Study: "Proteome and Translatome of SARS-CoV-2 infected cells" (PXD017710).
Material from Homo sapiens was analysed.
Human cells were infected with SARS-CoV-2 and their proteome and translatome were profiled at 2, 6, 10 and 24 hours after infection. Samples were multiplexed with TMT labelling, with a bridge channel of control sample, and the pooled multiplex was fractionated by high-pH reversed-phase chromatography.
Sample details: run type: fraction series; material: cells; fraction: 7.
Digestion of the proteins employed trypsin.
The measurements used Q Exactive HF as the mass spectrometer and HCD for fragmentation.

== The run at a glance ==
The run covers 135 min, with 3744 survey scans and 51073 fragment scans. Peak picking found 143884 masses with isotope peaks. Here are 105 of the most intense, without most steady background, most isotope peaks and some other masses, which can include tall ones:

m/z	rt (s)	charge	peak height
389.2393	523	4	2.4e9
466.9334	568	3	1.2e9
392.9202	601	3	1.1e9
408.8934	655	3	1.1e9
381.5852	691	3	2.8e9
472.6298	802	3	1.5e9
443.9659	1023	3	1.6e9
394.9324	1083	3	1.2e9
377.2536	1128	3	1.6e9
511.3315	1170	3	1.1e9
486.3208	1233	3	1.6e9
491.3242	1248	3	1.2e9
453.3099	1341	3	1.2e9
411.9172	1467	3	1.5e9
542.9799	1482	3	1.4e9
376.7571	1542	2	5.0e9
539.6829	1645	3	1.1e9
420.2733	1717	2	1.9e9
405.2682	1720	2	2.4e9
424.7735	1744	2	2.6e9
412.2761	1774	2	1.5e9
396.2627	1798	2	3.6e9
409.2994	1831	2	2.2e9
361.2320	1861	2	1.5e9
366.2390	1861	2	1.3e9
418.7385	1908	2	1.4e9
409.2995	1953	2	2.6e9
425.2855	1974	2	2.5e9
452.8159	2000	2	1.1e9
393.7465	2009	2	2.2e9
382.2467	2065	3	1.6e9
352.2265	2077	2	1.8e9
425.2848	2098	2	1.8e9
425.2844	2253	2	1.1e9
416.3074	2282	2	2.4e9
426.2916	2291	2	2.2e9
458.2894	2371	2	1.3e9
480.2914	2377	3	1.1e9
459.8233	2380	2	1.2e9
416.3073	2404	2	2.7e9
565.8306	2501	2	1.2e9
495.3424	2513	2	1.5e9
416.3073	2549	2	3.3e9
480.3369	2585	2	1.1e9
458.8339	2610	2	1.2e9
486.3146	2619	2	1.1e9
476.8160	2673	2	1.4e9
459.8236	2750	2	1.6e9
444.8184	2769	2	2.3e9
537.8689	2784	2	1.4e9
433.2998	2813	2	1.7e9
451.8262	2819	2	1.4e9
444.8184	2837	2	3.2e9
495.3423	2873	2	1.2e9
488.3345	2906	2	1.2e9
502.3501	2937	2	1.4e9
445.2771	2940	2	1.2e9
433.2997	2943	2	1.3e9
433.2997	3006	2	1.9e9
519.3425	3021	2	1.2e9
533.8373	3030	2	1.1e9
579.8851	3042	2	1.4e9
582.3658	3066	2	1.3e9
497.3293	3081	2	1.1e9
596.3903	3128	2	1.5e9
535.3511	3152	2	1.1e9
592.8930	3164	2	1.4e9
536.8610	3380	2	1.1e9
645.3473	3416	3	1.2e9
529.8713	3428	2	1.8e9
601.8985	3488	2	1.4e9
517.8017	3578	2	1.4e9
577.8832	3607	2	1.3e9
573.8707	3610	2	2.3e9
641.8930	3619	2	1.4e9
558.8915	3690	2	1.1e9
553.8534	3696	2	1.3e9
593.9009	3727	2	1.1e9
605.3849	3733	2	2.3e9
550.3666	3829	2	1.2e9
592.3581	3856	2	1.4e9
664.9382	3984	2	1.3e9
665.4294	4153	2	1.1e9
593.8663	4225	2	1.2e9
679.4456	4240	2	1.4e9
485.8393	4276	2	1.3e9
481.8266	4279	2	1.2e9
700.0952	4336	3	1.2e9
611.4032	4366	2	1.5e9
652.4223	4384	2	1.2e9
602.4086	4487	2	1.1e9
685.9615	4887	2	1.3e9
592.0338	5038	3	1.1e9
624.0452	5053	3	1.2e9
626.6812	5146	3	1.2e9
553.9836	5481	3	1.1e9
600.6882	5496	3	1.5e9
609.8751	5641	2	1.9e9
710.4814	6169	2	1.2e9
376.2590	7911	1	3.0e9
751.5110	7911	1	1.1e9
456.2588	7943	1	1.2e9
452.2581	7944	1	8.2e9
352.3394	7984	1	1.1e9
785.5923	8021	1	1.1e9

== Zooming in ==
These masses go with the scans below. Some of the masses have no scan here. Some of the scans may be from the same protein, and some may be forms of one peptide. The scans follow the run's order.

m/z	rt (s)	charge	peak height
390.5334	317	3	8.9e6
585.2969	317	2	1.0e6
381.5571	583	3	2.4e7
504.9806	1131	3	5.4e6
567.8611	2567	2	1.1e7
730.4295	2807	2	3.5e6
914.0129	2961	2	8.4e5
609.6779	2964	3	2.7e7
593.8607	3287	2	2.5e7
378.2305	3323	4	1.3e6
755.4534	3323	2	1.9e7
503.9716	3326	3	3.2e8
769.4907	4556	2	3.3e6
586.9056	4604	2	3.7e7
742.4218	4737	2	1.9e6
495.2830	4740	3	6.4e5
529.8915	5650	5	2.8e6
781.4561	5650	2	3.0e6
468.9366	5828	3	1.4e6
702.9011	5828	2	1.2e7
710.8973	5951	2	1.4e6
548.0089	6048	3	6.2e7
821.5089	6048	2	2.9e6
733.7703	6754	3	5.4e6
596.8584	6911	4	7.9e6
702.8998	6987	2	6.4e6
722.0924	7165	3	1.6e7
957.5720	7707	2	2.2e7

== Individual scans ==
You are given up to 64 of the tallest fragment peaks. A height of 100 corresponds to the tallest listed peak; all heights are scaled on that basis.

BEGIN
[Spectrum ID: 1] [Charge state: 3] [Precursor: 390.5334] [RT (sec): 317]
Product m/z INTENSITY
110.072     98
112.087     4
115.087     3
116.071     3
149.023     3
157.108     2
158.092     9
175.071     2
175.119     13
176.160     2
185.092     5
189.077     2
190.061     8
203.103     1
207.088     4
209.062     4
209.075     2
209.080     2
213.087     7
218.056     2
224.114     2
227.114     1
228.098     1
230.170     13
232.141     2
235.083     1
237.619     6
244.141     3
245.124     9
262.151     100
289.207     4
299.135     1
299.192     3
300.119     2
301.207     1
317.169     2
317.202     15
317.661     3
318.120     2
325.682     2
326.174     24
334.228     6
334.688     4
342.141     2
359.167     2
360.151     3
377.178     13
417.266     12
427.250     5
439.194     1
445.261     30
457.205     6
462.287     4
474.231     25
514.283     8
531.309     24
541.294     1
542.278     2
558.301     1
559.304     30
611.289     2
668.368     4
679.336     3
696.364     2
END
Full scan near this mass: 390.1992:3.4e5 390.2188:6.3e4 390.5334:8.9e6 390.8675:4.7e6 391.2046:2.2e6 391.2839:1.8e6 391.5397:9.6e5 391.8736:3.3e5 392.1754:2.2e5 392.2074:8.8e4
Peak identities: {"110.072": "H immonium", "112.087": "R-NH3 immonium", "157.108": "y(1)-H2O", "158.092": "y(1)-NH3", "175.119": "y(1)", "185.092": "int(PD-CO)", "213.087": "int(PD)", "230.170": "whole tag", "237.619": "y(4)++", "244.141": "y(2)-H2O", "245.124": "y(2)-NH3", "262.151": "y(2)", "289.207": "a(1)", "300.119": "int(PDS)", "317.202": "b(1)", "359.167": "y(3)-H2O", "360.151": "y(3)-NH3", "377.178": "y(3)", "417.266": "a(2)", "427.250": "b(2)-H2O", "445.261": "b(2)", "457.205": "y(4)-NH3", "474.231": "y(4)", "531.309": "a(3)", "541.294": "b(3)-H2O", "542.278": "b(3)-NH3", "559.304": "b(3)", "611.289": "y(5)", "668.368": "a(4)", "679.336": "b(4)-NH3", "696.364": "b(4)"}
Best hit: [TMT6plex]-SQNHPDSR (confidence 99%)
Protein: DNA mismatch repair protein Msh6 (MSH6, P52701)

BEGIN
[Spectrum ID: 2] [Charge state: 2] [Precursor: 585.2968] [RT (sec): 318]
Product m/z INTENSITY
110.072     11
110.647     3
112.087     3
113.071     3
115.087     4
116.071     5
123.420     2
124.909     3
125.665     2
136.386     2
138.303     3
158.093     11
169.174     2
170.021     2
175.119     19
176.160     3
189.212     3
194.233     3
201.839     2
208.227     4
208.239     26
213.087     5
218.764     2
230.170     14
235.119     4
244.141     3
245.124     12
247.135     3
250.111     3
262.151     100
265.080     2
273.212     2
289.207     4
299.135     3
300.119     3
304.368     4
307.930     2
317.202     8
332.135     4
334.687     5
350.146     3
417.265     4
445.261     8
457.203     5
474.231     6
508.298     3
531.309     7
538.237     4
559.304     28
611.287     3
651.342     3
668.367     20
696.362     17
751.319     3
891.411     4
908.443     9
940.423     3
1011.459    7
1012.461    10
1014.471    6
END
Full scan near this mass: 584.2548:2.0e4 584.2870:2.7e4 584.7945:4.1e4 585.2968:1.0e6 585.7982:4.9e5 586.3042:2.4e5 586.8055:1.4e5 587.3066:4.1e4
The same neutral mass as scan 1, at another charge and at about the same time. Recurring here: scan 1's b(1), b(2), b(3), b(4), y(1), y(2), y(4) and y(5).
Peak identities: {"110.072": "H immonium", "112.087": "R-NH3 immonium", "158.093": "y(1)-NH3", "175.119": "y(1)", "213.087": "int(PD)", "230.170": "whole tag", "235.119": "int(HP)", "244.141": "y(2)-H2O", "245.124": "y(2)-NH3", "262.151": "y(2)", "289.207": "a(1)", "300.119": "int(PDS)", "317.202": "b(1)", "350.146": "int(HPD)", "417.265": "a(2)", "445.261": "b(2)", "457.203": "y(4)-NH3", "474.231": "y(4)", "531.309": "a(3)", "559.304": "b(3)", "611.287": "y(5)", "668.367": "a(4)", "696.362": "b(4)", "891.411": "b(6)-NH3", "908.443": "b(6)"}
Best hit: [TMT6plex]-SQNHPDSR (confidence 99%)
Protein: DNA mismatch repair protein Msh6 (MSH6, P52701)

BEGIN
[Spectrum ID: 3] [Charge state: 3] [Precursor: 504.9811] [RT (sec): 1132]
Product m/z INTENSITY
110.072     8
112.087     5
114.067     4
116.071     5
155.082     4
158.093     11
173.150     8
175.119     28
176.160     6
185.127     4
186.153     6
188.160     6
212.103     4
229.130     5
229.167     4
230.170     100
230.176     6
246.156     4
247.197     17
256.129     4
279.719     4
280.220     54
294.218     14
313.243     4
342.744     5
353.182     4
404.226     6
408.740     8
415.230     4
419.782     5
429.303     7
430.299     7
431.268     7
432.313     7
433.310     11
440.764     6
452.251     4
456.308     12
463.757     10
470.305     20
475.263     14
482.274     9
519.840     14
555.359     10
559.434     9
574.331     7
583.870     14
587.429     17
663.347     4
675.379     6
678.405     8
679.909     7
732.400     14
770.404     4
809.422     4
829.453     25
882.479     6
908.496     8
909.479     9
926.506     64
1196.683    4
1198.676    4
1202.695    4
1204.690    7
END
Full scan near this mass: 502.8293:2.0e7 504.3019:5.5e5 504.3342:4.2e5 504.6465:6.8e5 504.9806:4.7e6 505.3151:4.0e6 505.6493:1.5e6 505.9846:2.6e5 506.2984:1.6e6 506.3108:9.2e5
Peak identities: {"112.087": "R-NH3 immonium", "155.082": "int(PG)", "158.093": "y(1)-NH3", "175.119": "y(1)", "229.130": "y(2)-NH3", "230.170": "whole tag", "246.156": "y(2)", "256.129": "int(PGT)", "294.218": "b(1)++", "342.744": "b(2)++", "353.182": "int(PPGT)", "404.226": "y(4)", "415.230": "y(9)++", "419.782": "b(4)++", "452.251": "int(PPGTV)", "463.757": "y(10)++", "470.305": "b(5)++", "475.263": "y(5)", "519.840": "b(6)++", "555.359": "b(7)++", "559.434": "a(1)", "574.331": "y(6)", "583.870": "b(8)++", "587.429": "b(1)", "675.379": "y(7)", "732.400": "y(8)", "829.453": "y(9)", "908.496": "y(10)-H2O", "909.479": "y(10)-NH3", "926.506": "y(10)"}
Best hit: [TMT6plex]-K[TMT6plex]PPGTVAGTAR (confidence 99%)
Protein: Menin (MEN1, O00255)

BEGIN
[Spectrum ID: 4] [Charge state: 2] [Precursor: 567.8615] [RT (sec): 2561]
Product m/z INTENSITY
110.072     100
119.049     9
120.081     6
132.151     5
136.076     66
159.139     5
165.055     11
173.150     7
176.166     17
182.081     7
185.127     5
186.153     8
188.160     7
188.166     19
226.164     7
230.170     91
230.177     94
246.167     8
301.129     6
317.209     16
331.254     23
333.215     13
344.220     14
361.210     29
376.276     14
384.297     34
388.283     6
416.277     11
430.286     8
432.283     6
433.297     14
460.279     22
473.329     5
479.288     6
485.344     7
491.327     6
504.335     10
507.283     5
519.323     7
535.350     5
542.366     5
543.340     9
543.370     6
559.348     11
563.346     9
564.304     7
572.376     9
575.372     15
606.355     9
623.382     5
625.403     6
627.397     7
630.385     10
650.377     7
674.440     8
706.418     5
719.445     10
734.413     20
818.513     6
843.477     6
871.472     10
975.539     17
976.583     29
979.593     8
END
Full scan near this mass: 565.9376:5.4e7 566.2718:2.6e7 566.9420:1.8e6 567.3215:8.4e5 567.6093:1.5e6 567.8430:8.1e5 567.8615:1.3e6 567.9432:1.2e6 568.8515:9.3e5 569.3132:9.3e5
Peak identities: -
Best hit: no reliable match

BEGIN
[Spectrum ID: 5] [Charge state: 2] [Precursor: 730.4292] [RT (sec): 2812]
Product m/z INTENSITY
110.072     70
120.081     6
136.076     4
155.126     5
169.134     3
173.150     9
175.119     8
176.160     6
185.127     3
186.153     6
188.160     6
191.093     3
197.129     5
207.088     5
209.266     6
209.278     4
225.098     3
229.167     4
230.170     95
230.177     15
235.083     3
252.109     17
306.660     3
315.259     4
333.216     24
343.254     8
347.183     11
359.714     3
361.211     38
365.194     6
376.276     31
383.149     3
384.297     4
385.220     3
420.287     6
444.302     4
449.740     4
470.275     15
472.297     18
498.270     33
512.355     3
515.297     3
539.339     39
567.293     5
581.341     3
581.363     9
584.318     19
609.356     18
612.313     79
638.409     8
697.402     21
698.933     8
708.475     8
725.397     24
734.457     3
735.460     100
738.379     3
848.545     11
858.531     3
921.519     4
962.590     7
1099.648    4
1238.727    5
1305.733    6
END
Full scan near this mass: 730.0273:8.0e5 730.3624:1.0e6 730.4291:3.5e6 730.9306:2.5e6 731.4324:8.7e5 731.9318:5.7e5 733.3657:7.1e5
Peak identities: {"110.072": "H immonium", "136.076": "Y immonium", "169.134": "int(PV-CO)", "197.129": "int(PV)", "230.170": "whole tag", "252.109": "int(HN)", "333.216": "a(1)", "361.211": "b(1)", "365.194": "int(HNI)", "376.276": "y(1)", "470.275": "a(2)", "498.270": "b(2)", "539.339": "y(2)", "584.318": "a(3)", "612.313": "b(3)", "638.409": "y(3)", "697.402": "a(4)", "725.397": "b(4)", "735.460": "y(4)", "848.545": "y(5)", "921.519": "b(6)", "962.590": "y(6)", "1099.648": "y(7)"}
Best hit: [TMT6plex]-MHNIPVYK[TMT6plex] (confidence 99%)
Protein: Large ribosomal subunit protein mL49 (MRPL49, Q13405)

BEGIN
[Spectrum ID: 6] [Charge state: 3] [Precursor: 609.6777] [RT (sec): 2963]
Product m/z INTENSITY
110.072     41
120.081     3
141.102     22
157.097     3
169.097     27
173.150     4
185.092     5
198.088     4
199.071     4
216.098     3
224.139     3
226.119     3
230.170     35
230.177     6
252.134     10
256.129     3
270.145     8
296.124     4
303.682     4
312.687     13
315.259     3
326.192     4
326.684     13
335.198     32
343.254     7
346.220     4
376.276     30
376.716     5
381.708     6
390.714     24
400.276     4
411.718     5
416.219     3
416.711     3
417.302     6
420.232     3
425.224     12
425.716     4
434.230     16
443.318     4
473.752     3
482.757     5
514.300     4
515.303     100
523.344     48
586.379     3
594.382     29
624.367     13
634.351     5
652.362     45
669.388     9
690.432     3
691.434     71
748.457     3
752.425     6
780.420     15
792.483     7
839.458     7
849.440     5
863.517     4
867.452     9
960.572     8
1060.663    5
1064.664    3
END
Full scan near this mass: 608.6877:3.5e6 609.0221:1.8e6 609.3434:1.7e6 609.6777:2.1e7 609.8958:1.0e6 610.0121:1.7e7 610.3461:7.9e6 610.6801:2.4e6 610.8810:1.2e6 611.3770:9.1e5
Peak identities: {"110.072": "H immonium", "120.081": "F immonium", "141.102": "int(PA-CO)", "157.097": "int(SP-CO)", "169.097": "int(PA)", "185.092": "int(SP)", "198.088": "int(QS-H2O)", "216.098": "int(QS)", "230.170": "whole tag", "252.134": "int(PAT-H2O)", "256.129": "int(SPA)", "270.145": "int(PAT)", "315.259": "a(1)", "326.684": "b(4)++", "343.254": "b(1)", "346.220": "y(4)++", "376.276": "y(1)", "381.708": "b(5)-H2O++", "390.714": "b(5)++", "400.276": "b(2)", "425.224": "b(6)-H2O++", "425.716": "b(6)-NH3++", "434.230": "b(6)++", "473.752": "b(7)-H2O++", "482.757": "b(7)++", "515.303": "b(3)", "523.344": "y(2)", "594.382": "y(3)", "624.367": "a(4)", "634.351": "b(4)-H2O", "652.362": "b(4)", "691.434": "y(4)", "752.425": "a(5)", "780.420": "b(5)", "792.483": "y(5)", "839.458": "a(6)", "849.440": "b(6)-H2O", "863.517": "y(6)", "867.452": "b(6)", "960.572": "y(7)"}
Best hit: [TMT6plex]-LGDHQSPATPAFK[TMT6plex] (confidence 99%)
Protein: Gem-associated protein 5 (GEMIN5, Q8TEQ6)

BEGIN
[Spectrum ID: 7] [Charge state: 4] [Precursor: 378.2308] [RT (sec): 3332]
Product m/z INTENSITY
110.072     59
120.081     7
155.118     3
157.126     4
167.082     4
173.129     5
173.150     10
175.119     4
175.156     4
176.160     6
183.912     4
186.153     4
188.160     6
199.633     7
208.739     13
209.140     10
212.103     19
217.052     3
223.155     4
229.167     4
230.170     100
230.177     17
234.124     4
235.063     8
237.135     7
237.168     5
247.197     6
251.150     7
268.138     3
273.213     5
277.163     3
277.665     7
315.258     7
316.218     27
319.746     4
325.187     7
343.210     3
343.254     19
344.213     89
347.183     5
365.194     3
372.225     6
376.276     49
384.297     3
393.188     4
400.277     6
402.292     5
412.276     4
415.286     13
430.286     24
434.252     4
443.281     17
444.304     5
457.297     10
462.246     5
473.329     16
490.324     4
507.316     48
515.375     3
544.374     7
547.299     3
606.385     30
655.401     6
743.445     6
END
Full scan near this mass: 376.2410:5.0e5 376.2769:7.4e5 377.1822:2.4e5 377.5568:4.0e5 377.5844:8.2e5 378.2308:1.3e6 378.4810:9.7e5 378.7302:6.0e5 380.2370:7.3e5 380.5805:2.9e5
Peak identities: {"110.072": "H immonium", "209.140": "int(HV-CO)", "212.103": "int(PN)", "223.155": "int(LH-CO)", "230.170": "whole tag", "237.135": "int(HV)", "251.150": "int(LH)", "316.218": "a(1)", "325.187": "int(PNL)", "344.213": "b(1)", "365.194": "int(NLH)", "372.225": "y(4)++", "376.276": "y(1)", "415.286": "a(2)", "443.281": "b(2)", "462.246": "int(PNLH)", "507.316": "y(2)", "606.385": "y(3)", "743.445": "y(4)"}
Best hit: [TMT6plex]-NVPNLHVMK[TMT6plex] (confidence 99%)
Protein: Small ribosomal subunit protein eS10 (RPS10, P46783) (or a close relative)

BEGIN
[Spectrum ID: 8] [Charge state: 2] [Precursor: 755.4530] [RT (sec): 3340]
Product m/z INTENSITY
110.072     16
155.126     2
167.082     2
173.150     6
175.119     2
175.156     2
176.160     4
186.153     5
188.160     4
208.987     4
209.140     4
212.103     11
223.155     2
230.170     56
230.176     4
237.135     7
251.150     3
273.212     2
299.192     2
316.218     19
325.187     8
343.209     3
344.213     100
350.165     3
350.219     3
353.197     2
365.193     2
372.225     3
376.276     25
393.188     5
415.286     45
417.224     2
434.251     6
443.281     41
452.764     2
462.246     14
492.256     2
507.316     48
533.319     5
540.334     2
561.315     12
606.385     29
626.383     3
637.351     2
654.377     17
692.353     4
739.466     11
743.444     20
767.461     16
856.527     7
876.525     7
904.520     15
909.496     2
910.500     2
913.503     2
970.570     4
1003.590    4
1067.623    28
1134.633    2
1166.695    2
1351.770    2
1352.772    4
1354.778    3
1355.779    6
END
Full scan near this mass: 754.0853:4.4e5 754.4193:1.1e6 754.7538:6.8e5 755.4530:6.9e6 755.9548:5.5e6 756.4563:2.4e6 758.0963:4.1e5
Same neutral mass as scan 7, at another charge and at about the same time. Shared peaks include that scan's b(1), b(2), y(1), y(2), y(3), y(4) and y(4)++.
Peak identities: {"110.072": "H immonium", "209.140": "int(HV-CO)", "212.103": "int(PN)", "223.155": "int(LH-CO)", "230.170": "whole tag", "237.135": "int(HV)", "251.150": "int(LH)", "316.218": "a(1)", "325.187": "int(PNL)", "344.213": "b(1)", "350.219": "int(LHV)", "365.193": "int(NLH)", "372.225": "y(4)++", "376.276": "y(1)", "415.286": "a(2)", "443.281": "b(2)", "452.764": "b(6)++", "462.246": "int(PNLH)", "507.316": "y(2)", "540.334": "b(3)", "561.315": "int(PNLHV)", "606.385": "y(3)", "626.383": "a(4)", "637.351": "b(4)-NH3", "654.377": "b(4)", "692.353": "int(PNLHVM)", "739.466": "a(5)", "743.444": "y(4)", "767.461": "b(5)", "856.527": "y(5)", "876.525": "a(6)", "904.520": "b(6)", "970.570": "y(6)", "1003.590": "b(7)", "1067.623": "y(7)", "1134.633": "b(8)", "1166.695": "y(8)"}
Best hit: [TMT6plex]-NVPNLHVMK[TMT6plex] (confidence 99%)
Protein: Small ribosomal subunit protein eS10 (RPS10, P46783) (or a close relative)

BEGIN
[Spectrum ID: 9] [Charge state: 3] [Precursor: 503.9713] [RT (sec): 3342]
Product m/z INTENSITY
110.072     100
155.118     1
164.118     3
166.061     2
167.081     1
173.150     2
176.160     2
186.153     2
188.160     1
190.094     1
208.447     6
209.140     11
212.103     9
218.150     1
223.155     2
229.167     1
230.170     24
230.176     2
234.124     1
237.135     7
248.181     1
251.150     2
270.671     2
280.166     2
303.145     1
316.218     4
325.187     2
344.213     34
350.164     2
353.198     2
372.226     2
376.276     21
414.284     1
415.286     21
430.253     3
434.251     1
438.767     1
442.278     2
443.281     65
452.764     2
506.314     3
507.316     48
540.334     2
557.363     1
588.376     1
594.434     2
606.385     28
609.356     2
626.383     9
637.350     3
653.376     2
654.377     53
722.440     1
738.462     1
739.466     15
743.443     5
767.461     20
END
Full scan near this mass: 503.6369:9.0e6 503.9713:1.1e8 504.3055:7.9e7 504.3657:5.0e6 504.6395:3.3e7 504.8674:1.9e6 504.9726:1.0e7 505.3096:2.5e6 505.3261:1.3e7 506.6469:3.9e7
Same neutral mass as scan 8, in a different charge state and at about the same time. Recurring here: scan 8's b(4), b(5), b(6)++, y(1), y(2), y(3), y(4) and y(4)++.
Peak identities: {"110.072": "H immonium", "209.140": "int(HV-CO)", "212.103": "int(PN)", "223.155": "int(LH-CO)", "230.170": "whole tag", "237.135": "int(HV)", "251.150": "int(LH)", "316.218": "a(1)", "325.187": "int(PNL)", "344.213": "b(1)", "372.226": "y(4)++", "376.276": "y(1)", "415.286": "a(2)", "443.281": "b(2)", "452.764": "b(6)++", "507.316": "y(2)", "540.334": "b(3)", "588.376": "y(3)-H2O", "606.385": "y(3)", "626.383": "a(4)", "637.350": "b(4)-NH3", "654.377": "b(4)", "739.466": "a(5)", "743.443": "y(4)", "767.461": "b(5)"}
Best hit: [TMT6plex]-NVPNLHVMK[TMT6plex] (confidence 99%)
Protein: Small ribosomal subunit protein eS10 (RPS10, P46783) (or a close relative)

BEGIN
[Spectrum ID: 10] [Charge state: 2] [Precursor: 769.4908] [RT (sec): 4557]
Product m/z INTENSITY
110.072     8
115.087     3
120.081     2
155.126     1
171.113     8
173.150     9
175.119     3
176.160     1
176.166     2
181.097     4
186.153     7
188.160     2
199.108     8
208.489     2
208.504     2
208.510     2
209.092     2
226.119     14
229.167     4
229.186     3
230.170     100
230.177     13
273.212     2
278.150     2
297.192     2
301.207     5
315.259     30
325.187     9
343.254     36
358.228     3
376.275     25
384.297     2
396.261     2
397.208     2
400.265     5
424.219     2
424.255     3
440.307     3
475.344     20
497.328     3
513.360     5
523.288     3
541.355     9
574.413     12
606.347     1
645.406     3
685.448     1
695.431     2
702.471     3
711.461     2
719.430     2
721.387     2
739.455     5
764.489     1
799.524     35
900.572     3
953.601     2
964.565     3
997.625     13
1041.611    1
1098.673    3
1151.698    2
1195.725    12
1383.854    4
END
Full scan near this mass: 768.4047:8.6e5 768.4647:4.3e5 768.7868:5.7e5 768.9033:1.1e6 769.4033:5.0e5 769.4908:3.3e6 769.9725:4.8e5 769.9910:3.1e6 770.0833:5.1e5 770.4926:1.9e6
Peak identities: {"171.113": "int(PT-CO)", "181.097": "int(PT-H2O)", "199.108": "int(PT)", "226.119": "int(PQ)", "230.170": "whole tag", "315.259": "a(1)", "325.187": "int(PQV)", "343.254": "b(1)", "376.275": "y(1)", "397.208": "int(PTPT)", "400.265": "y(5)++", "424.219": "int(PTPQ)", "424.255": "int(PQVV)", "440.307": "b(2)", "475.344": "y(2)", "513.360": "a(3)", "523.288": "int(PTPQV)", "541.355": "b(3)", "574.413": "y(3)", "685.448": "y(4)-NH3", "702.471": "y(4)", "711.461": "a(5)", "739.455": "b(5)", "799.524": "y(5)", "900.572": "y(6)", "964.565": "b(7)", "997.625": "y(7)", "1098.673": "y(8)", "1195.725": "y(9)"}
Best hit: [TMT6plex]-LPTPTPQVVK[TMT6plex] (confidence 99%)
Protein: Isoform 4 of Microtubule-associated protein 4 (MAP4, P27816-4)

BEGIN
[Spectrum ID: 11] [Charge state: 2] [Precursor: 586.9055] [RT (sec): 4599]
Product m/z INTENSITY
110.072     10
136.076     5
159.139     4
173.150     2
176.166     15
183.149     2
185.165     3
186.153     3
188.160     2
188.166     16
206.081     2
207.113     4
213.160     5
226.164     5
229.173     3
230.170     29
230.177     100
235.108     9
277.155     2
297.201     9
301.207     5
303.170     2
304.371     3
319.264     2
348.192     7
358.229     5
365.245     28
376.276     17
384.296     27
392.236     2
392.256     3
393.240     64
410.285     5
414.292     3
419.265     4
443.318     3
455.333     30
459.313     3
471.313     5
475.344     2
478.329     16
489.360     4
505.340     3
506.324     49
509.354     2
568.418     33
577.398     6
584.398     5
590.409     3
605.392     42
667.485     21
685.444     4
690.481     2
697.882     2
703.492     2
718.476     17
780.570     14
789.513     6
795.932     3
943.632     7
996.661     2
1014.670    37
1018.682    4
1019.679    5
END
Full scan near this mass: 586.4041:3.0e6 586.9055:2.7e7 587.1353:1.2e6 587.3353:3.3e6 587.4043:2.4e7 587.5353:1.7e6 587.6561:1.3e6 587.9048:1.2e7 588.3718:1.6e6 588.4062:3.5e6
Peak identities: -
Best hit: not identified

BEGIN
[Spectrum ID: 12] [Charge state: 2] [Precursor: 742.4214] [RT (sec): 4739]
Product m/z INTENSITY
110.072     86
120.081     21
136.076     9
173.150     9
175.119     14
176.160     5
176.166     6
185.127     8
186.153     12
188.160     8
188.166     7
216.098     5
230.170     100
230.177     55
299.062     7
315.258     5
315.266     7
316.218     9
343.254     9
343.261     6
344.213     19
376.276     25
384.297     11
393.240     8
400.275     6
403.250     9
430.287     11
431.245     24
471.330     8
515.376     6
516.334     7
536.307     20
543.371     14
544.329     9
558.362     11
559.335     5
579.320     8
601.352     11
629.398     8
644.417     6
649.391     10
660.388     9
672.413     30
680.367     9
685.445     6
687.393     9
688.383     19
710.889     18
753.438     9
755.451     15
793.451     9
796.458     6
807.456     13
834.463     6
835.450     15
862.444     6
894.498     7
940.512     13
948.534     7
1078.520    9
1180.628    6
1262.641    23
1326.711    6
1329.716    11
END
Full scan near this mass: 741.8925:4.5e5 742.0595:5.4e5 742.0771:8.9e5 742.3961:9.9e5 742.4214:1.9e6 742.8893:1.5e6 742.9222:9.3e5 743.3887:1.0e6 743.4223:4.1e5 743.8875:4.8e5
Peak identities: {"120.081": "F immonium", "230.170": "whole tag", "316.218": "a(1)", "344.213": "b(1)", "376.276": "y(1)", "403.250": "a(2)", "431.245": "b(2)", "516.334": "a(3)", "536.307": "y(2)", "544.329": "b(3)", "601.352": "b(4)", "649.391": "y(3)", "660.388": "a(5)", "688.383": "b(5)", "796.458": "y(4)", "807.456": "a(6)", "835.450": "b(6)", "940.512": "y(6)", "948.534": "b(7)"}
Best hit: [TMT6plex]-NSLGSFIC[Carbamidomethyl]K[TMT6plex] (confidence 99%)
Protein: Mediator of RNA polymerase II transcription subunit 8 (MED8, Q96G25)

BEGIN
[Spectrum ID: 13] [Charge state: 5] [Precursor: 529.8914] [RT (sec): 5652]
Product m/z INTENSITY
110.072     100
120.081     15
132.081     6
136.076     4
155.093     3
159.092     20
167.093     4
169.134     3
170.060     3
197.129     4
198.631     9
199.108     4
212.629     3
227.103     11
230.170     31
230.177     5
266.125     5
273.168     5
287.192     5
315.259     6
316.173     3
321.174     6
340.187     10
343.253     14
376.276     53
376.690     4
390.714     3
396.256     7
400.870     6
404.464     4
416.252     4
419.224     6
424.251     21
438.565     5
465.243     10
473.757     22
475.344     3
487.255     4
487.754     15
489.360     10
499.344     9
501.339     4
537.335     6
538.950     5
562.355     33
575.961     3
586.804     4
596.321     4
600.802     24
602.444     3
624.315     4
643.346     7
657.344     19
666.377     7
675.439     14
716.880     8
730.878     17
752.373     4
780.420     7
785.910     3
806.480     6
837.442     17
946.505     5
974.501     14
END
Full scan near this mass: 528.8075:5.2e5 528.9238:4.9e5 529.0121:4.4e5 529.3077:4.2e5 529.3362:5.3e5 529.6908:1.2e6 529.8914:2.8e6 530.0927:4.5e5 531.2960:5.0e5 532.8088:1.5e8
Peak identities: {"110.072": "H immonium", "120.081": "F immonium", "159.092": "W immonium", "199.108": "int(PE-CO)", "212.629": "b(2)++", "227.103": "int(PE)", "230.170": "whole tag", "266.125": "int(HQ)", "273.168": "y(2)-NH3++", "287.192": "b(1)", "340.187": "int(PEL)", "376.276": "y(1)", "390.714": "b(5)++", "396.256": "a(2)", "400.870": "b(9)+++", "419.224": "b(6)++", "424.251": "b(2)", "438.565": "b(10)+++", "487.255": "int(PELF)", "487.754": "b(7)++", "537.335": "b(3)", "562.355": "y(2)", "575.961": "b(13)+++", "600.802": "b(9)++", "624.315": "int(PELFH)", "657.344": "b(10)++", "666.377": "b(4)", "675.439": "y(3)", "730.878": "b(11)++", "752.373": "int(PELFHQ)", "780.420": "b(5)", "806.480": "y(4)", "837.442": "b(6)", "946.505": "a(7)", "974.501": "b(7)"}
Best hit: [TMT6plex]-GHLENGHPELFHQLMLWK[TMT6plex] via the M+1 peak (confidence 99%)
Protein: Gem-associated protein 5 (GEMIN5, Q8TEQ6)

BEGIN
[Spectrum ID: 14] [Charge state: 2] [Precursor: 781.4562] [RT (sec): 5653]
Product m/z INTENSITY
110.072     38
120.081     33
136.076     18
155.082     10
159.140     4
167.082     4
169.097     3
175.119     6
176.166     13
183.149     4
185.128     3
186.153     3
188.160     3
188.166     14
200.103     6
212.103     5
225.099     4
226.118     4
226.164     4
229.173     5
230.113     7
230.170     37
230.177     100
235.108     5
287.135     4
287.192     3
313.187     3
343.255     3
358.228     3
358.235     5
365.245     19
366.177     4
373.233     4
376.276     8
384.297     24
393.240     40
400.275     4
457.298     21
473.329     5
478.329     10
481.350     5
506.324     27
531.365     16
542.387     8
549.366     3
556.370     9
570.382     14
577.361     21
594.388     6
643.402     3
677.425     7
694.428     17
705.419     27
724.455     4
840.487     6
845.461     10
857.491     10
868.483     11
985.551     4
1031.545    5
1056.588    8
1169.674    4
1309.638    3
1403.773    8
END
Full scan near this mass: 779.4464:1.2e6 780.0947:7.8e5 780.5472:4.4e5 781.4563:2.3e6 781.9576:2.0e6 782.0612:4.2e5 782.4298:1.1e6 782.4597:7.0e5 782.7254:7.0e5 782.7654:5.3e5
Peak identities: -
Best hit: no confident match

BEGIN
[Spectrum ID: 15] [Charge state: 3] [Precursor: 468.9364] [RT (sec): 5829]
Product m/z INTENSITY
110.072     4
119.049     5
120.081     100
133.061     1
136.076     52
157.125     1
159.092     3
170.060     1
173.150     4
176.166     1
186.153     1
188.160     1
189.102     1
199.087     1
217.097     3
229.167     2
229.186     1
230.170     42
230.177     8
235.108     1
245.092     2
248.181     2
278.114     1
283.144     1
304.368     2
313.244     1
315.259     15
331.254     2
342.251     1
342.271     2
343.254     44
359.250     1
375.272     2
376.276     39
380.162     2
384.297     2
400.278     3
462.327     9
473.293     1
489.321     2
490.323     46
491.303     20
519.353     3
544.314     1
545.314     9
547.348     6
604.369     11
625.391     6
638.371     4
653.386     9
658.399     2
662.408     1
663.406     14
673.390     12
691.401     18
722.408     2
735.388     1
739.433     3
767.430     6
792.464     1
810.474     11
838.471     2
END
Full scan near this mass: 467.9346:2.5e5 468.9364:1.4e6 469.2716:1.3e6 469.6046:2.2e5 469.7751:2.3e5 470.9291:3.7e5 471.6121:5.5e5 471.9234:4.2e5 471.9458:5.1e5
Peak identities: {"120.081": "F immonium", "136.076": "Y immonium", "230.170": "whole tag", "278.114": "int(YN)", "315.259": "a(1)", "343.254": "b(1)", "359.250": "y(1)-NH3", "376.276": "y(1)", "462.327": "a(2)", "473.293": "y(2)-H2O", "490.323": "b(2)", "491.303": "y(2)", "625.391": "a(3)", "638.371": "y(3)", "653.386": "b(3)", "735.388": "y(4)-NH3", "739.433": "a(4)", "767.430": "b(4)"}
Best hit: [TMT6plex]-LFYNFDK[TMT6plex] (confidence 98%)
Protein: DNA mismatch repair protein Msh6 (MSH6, P52701)

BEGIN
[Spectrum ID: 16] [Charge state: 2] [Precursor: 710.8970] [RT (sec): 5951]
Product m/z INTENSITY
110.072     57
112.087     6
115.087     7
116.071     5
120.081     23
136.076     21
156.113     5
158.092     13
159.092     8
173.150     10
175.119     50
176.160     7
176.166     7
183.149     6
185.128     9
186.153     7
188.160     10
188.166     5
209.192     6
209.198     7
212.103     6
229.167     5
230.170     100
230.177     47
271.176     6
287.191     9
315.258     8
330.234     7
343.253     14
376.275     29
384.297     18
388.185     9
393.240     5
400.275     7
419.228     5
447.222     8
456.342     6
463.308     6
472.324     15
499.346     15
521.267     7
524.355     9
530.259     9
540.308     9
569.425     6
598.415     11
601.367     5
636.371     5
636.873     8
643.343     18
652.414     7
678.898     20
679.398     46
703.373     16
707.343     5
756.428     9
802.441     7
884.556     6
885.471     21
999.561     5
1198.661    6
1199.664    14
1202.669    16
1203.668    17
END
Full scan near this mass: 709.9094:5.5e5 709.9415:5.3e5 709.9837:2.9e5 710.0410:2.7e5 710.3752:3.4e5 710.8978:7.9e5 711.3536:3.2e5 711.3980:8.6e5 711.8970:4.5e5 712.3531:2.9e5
Peak identities: {"112.087": "R-NH3 immonium", "158.092": "y(1)-NH3", "175.119": "y(1)", "230.170": "whole tag", "271.176": "y(2)-NH3", "287.191": "b(1)", "419.228": "a(2)", "447.222": "b(2)", "472.324": "y(4)", "530.259": "b(3)-CH4SO", "601.367": "y(5)", "643.343": "b(4)-CH4SO", "678.898": "p-CH4SO++", "707.343": "b(4)", "756.428": "b(5)-CH4SO", "885.471": "b(6)-CH4SO"}
Best hit: [TMT6plex]-GC[Carbamidomethyl]M[Oxidation]LIELALR (confidence 90%)
Protein: Golgi phosphoprotein 3 (GOLPH3, Q9H4A6)

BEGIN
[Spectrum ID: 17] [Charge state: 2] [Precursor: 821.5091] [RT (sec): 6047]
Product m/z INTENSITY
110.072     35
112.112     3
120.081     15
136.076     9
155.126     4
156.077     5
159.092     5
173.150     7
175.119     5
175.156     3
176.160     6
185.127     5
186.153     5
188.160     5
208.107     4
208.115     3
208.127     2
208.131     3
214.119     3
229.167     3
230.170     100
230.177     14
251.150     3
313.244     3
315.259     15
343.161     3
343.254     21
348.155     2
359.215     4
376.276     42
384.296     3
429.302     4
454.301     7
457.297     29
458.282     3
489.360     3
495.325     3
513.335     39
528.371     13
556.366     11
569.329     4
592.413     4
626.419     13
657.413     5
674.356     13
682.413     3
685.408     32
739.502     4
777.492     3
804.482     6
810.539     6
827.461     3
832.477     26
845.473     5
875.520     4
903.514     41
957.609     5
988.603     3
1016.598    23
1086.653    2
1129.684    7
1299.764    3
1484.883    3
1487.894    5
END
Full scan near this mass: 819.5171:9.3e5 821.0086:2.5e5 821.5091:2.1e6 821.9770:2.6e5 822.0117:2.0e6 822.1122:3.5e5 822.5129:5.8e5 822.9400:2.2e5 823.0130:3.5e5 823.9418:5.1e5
Peak identities: {"110.072": "H immonium", "120.081": "F immonium", "185.127": "int(AL)", "214.119": "int(NV)", "230.170": "whole tag", "251.150": "int(IH)", "315.259": "a(1)", "343.161": "int(NVE)", "343.254": "b(1)", "348.155": "int(EFA)", "376.276": "y(1)", "429.302": "a(2)", "457.297": "b(2)", "495.325": "y(2)-H2O", "513.335": "y(2)", "528.371": "a(3)", "556.366": "b(3)", "626.419": "y(3)", "657.413": "a(4)", "685.408": "b(4)", "739.502": "y(4)", "804.482": "a(5)", "810.539": "y(5)", "832.477": "b(5)", "875.520": "a(6)", "903.514": "b(6)", "957.609": "y(6)", "988.603": "a(7)", "1016.598": "b(7)", "1086.653": "y(7)", "1129.684": "b(8)", "1299.764": "y(9)"}
Best hit: [TMT6plex]-LNVEFALIHK[TMT6plex] (confidence 99%)
Protein: Ribose-phosphate pyrophosphokinase 2 (PRPS2, P11908)

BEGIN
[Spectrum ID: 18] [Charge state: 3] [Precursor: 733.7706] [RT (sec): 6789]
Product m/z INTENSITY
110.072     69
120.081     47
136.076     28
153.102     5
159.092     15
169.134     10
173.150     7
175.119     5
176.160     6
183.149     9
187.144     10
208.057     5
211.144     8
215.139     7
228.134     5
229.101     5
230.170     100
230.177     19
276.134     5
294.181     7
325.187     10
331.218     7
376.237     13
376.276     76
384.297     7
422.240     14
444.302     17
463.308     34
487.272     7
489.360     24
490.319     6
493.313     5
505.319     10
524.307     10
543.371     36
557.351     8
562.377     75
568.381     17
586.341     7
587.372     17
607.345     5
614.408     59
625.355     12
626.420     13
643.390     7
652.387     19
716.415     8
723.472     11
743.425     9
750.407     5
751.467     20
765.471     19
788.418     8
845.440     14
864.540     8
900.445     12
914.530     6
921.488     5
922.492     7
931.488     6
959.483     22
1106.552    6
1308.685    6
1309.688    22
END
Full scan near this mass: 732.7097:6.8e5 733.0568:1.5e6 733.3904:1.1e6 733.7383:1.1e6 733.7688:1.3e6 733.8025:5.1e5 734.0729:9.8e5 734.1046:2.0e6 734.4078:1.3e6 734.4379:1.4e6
Peak identities: {"110.072": "H immonium", "120.081": "F immonium", "136.076": "Y immonium", "228.134": "int(VQ)", "230.170": "whole tag", "294.181": "int(PPV)", "325.187": "int(PVQ)", "331.218": "b(1)", "376.237": "b(5)++", "376.276": "y(1)", "422.240": "int(PPVQ)", "444.302": "b(2)", "505.319": "y(2)", "543.371": "b(3)", "614.408": "b(4)", "643.390": "y(9)++", "652.387": "y(3)", "716.415": "y(10)-NH3++", "723.472": "a(5)", "751.467": "b(5)", "765.471": "y(4)", "864.540": "y(5)", "914.530": "b(6)"}
Best hit: [TMT6plex]-TLVAHYPPVQVLFEK[TMT6plex] (confidence 99%)
Protein: DNA mismatch repair protein Msh6 (MSH6, P52701)
Looks chimeric with: [TMT6plex]-FFTYGNFPLEQHLK[TMT6plex]/3 at m/z 733.74, with y(2) 489.360, b(2) 524.307, b(3) 625.355, y(3) 626.420, b(4) 788.418, b(5) 845.440, b(6) 959.483, b(7) 1106.552

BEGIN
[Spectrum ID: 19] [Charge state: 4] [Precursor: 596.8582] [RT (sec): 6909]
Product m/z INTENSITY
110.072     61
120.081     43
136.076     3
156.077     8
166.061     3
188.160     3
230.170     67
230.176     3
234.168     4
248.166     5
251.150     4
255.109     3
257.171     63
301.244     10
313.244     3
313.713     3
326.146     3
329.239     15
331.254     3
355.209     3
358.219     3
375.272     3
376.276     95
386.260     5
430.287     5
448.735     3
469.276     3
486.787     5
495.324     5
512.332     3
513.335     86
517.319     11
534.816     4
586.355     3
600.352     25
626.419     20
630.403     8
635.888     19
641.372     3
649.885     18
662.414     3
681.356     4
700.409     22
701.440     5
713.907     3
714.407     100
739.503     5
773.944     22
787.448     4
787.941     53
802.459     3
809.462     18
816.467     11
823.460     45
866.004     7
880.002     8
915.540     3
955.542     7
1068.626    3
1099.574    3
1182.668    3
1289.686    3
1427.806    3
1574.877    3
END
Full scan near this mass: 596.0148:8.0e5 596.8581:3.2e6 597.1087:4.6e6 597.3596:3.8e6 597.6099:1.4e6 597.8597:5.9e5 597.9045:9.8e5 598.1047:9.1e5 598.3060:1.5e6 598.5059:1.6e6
Compared with scan 17, the neutral mass is about 742.40 Da heavier. Shared peaks include scan 17's y(1), y(2), y(3) and y(4). Moved by the same mass: that scan's b(4) to 1427.806 (b(11) here), b(5) to 1574.877 (b(12) here).
Peak identities: {"110.072": "H immonium", "120.081": "F immonium", "230.170": "whole tag", "251.150": "int(IH)", "257.171": "y(2)++", "301.244": "a(1)", "313.713": "y(3)++", "329.239": "b(1)", "376.276": "y(1)", "430.287": "b(2)", "486.787": "b(7)++", "495.324": "y(2)-H2O", "513.335": "y(2)", "517.319": "b(3)", "534.816": "b(8)-NH3++", "600.352": "b(9)++", "626.419": "y(3)", "630.403": "b(4)", "641.372": "b(10)-NH3++", "649.885": "b(10)++", "701.440": "b(5)", "714.407": "b(11)++", "739.503": "y(4)", "787.941": "b(12)++", "816.467": "b(6)", "823.460": "b(13)++", "880.002": "b(14)++", "955.542": "b(7)-NH3", "1068.626": "b(8)-NH3", "1182.668": "b(9)-NH3", "1427.806": "b(11)", "1574.877": "b(12)"}
Best hit: [TMT6plex]-VTSIADRLNVEFALIHK[TMT6plex] (confidence 99%)
Protein: Ribose-phosphate pyrophosphokinase 2 (PRPS2, P11908)

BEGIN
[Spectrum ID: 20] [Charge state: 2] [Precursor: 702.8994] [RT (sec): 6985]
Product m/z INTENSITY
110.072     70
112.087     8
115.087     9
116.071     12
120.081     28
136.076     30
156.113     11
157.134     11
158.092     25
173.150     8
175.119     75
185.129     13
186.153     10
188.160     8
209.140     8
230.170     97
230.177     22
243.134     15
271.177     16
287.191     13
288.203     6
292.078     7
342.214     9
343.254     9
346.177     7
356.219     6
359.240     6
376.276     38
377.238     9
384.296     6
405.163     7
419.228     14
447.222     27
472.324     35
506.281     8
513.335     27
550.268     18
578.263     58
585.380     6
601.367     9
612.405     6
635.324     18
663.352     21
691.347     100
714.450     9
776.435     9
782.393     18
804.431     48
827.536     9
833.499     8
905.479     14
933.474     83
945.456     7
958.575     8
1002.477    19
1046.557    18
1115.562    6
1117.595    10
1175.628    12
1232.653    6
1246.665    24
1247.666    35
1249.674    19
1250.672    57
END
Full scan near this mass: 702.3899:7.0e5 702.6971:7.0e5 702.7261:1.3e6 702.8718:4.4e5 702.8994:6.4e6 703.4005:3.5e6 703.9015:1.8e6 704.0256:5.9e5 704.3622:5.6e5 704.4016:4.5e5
Compared with scan 16, this peptide measures about 16.00 Da lighter. The peaks in common include scan 16's b(1), b(2), y(1), y(4) and y(5). Moved by the same mass: scan 16's b(4) to 691.347.
Peak identities: {"112.087": "R-NH3 immonium", "157.134": "int(LA-CO)", "158.092": "y(1)-NH3", "175.119": "y(1)", "185.129": "int(LA)", "230.170": "whole tag", "243.134": "int(IE)", "271.177": "y(2)-NH3", "287.191": "b(1)", "288.203": "y(2)", "292.078": "int(C[Carbamidomethyl]M)", "342.214": "y(3)-NH3", "356.219": "int(LIE)", "359.240": "y(3)", "405.163": "int(C[Carbamidomethyl]ML)", "419.228": "a(2)", "447.222": "b(2)", "472.324": "y(4)", "550.268": "a(3)", "578.263": "b(3)", "601.367": "y(5)", "663.352": "a(4)", "691.347": "b(4)", "714.450": "y(6)", "776.435": "a(5)", "804.431": "b(5)", "827.536": "y(7)", "905.479": "a(6)", "933.474": "b(6)", "958.575": "y(8)", "1046.557": "b(7)", "1117.595": "b(8)"}
Best hit: [TMT6plex]-GC[Carbamidomethyl]MLIELALR (confidence 99%)
Protein: Golgi phosphoprotein 3 (GOLPH3, Q9H4A6)
Looks chimeric with: [TMT6plex]-FEEFYGLLQHVHK[TMT6plex]/3 at m/z 702.39, with y(1) 376.276, b(2) 506.281, y(2) 513.335, y(3) 612.405, b(3) 635.324, b(4) 782.393, b(5) 945.456, b(6) 1002.477, b(7) 1115.562

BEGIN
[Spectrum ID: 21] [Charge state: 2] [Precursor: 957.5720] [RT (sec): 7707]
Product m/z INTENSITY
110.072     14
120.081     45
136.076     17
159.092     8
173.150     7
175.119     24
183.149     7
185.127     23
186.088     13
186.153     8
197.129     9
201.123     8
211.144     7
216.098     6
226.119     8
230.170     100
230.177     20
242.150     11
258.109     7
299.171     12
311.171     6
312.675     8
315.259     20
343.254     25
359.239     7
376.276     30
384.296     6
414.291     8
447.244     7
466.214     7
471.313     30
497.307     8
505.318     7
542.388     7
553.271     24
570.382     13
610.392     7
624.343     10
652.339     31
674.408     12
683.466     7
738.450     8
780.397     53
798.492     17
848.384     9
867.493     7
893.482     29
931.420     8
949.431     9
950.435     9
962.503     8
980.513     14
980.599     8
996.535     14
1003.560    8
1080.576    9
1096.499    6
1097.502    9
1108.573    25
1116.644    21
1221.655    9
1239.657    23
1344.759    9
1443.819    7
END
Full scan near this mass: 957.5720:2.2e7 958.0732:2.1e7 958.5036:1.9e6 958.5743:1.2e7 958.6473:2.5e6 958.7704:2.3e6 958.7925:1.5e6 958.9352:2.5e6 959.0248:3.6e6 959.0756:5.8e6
Peak identities: {"175.119": "y(1)", "230.170": "whole tag", "315.259": "a(1)", "343.254": "b(1)", "359.239": "y(3)", "471.313": "b(2)", "542.388": "a(3)", "570.382": "b(3)", "683.466": "b(4)", "798.492": "b(5)", "980.599": "b(7)-H2O", "1003.560": "y(9)", "1116.644": "y(10)", "1344.759": "y(12)", "1443.819": "y(13)"}
Best hit: [TMT6plex]-IQVIDISMILAEAIR (confidence 99%)
Protein: Ribose-phosphate pyrophosphokinase 2 (PRPS2, P11908) (or a close relative)

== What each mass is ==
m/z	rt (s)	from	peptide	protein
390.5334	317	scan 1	[TMT6plex]-SQNHPDSR	MSH6
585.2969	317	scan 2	[TMT6plex]-SQNHPDSR	MSH6
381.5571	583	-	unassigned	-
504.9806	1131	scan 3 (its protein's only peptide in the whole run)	[TMT6plex]-K[TMT6plex]PPGTVAGTAR	MEN1 (rests on one peptide)
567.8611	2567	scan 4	unassigned	-
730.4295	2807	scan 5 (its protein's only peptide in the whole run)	[TMT6plex]-MHNIPVYK[TMT6plex]	MRPL49 (rests on one peptide)
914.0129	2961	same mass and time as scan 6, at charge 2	[TMT6plex]-LGDHQSPATPAFK[TMT6plex]	GEMIN5
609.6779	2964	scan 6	[TMT6plex]-LGDHQSPATPAFK[TMT6plex]	GEMIN5
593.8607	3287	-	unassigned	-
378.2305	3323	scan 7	[TMT6plex]-NVPNLHVMK[TMT6plex]	RPS10 (or a close relative)
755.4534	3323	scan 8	[TMT6plex]-NVPNLHVMK[TMT6plex]	RPS10 (or a close relative)
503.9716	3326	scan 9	[TMT6plex]-NVPNLHVMK[TMT6plex]	RPS10 (or a close relative)
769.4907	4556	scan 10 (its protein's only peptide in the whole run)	[TMT6plex]-LPTPTPQVVK[TMT6plex]	MAP4 (rests on one peptide)
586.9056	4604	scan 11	unassigned	-
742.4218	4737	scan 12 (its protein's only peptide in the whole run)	[TMT6plex]-NSLGSFIC[Carbamidomethyl]K[TMT6plex]	MED8 (rests on one peptide)
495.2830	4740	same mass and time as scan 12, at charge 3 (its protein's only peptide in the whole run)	[TMT6plex]-NSLGSFIC[Carbamidomethyl]K[TMT6plex]	MED8 (rests on one peptide)
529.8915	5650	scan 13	[TMT6plex]-GHLENGHPELFHQLMLWK[TMT6plex] via the M+1 peak	GEMIN5
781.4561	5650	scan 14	unassigned	-
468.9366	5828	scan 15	[TMT6plex]-LFYNFDK[TMT6plex]	MSH6
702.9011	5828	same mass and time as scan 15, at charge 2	[TMT6plex]-LFYNFDK[TMT6plex]	MSH6
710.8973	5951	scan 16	[TMT6plex]-GC[Carbamidomethyl]M[Oxidation]LIELALR	GOLPH3
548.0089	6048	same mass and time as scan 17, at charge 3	[TMT6plex]-LNVEFALIHK[TMT6plex]	PRPS2
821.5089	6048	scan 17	[TMT6plex]-LNVEFALIHK[TMT6plex]	PRPS2
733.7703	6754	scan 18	[TMT6plex]-TLVAHYPPVQVLFEK[TMT6plex]	MSH6
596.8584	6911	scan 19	[TMT6plex]-VTSIADRLNVEFALIHK[TMT6plex]	PRPS2
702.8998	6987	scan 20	[TMT6plex]-GC[Carbamidomethyl]MLIELALR	GOLPH3
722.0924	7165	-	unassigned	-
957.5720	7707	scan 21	[TMT6plex]-IQVIDISMILAEAIR	PRPS2 (or a close relative)

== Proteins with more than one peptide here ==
- Scans 1, 2, 15 and 18: 3 peptides of DNA mismatch repair protein Msh6 (MSH6, P52701). These scans cover residues 584-598, 834-841 and 1036-1042 of its 1360 residues.
- Scans 6 and 13: 2 peptides of Gem-associated protein 5 (GEMIN5, Q8TEQ6). These scans cover residues 912-929 and 1262-1274 of its 1508 residues.
- Scans 17, 19 and 21: 3 peptides of Ribose-phosphate pyrophosphokinase 2 (PRPS2, P11908). These scans cover residues 178-194 and 287-301 of its 318 residues. 1 of the peptides could also come from a close relative.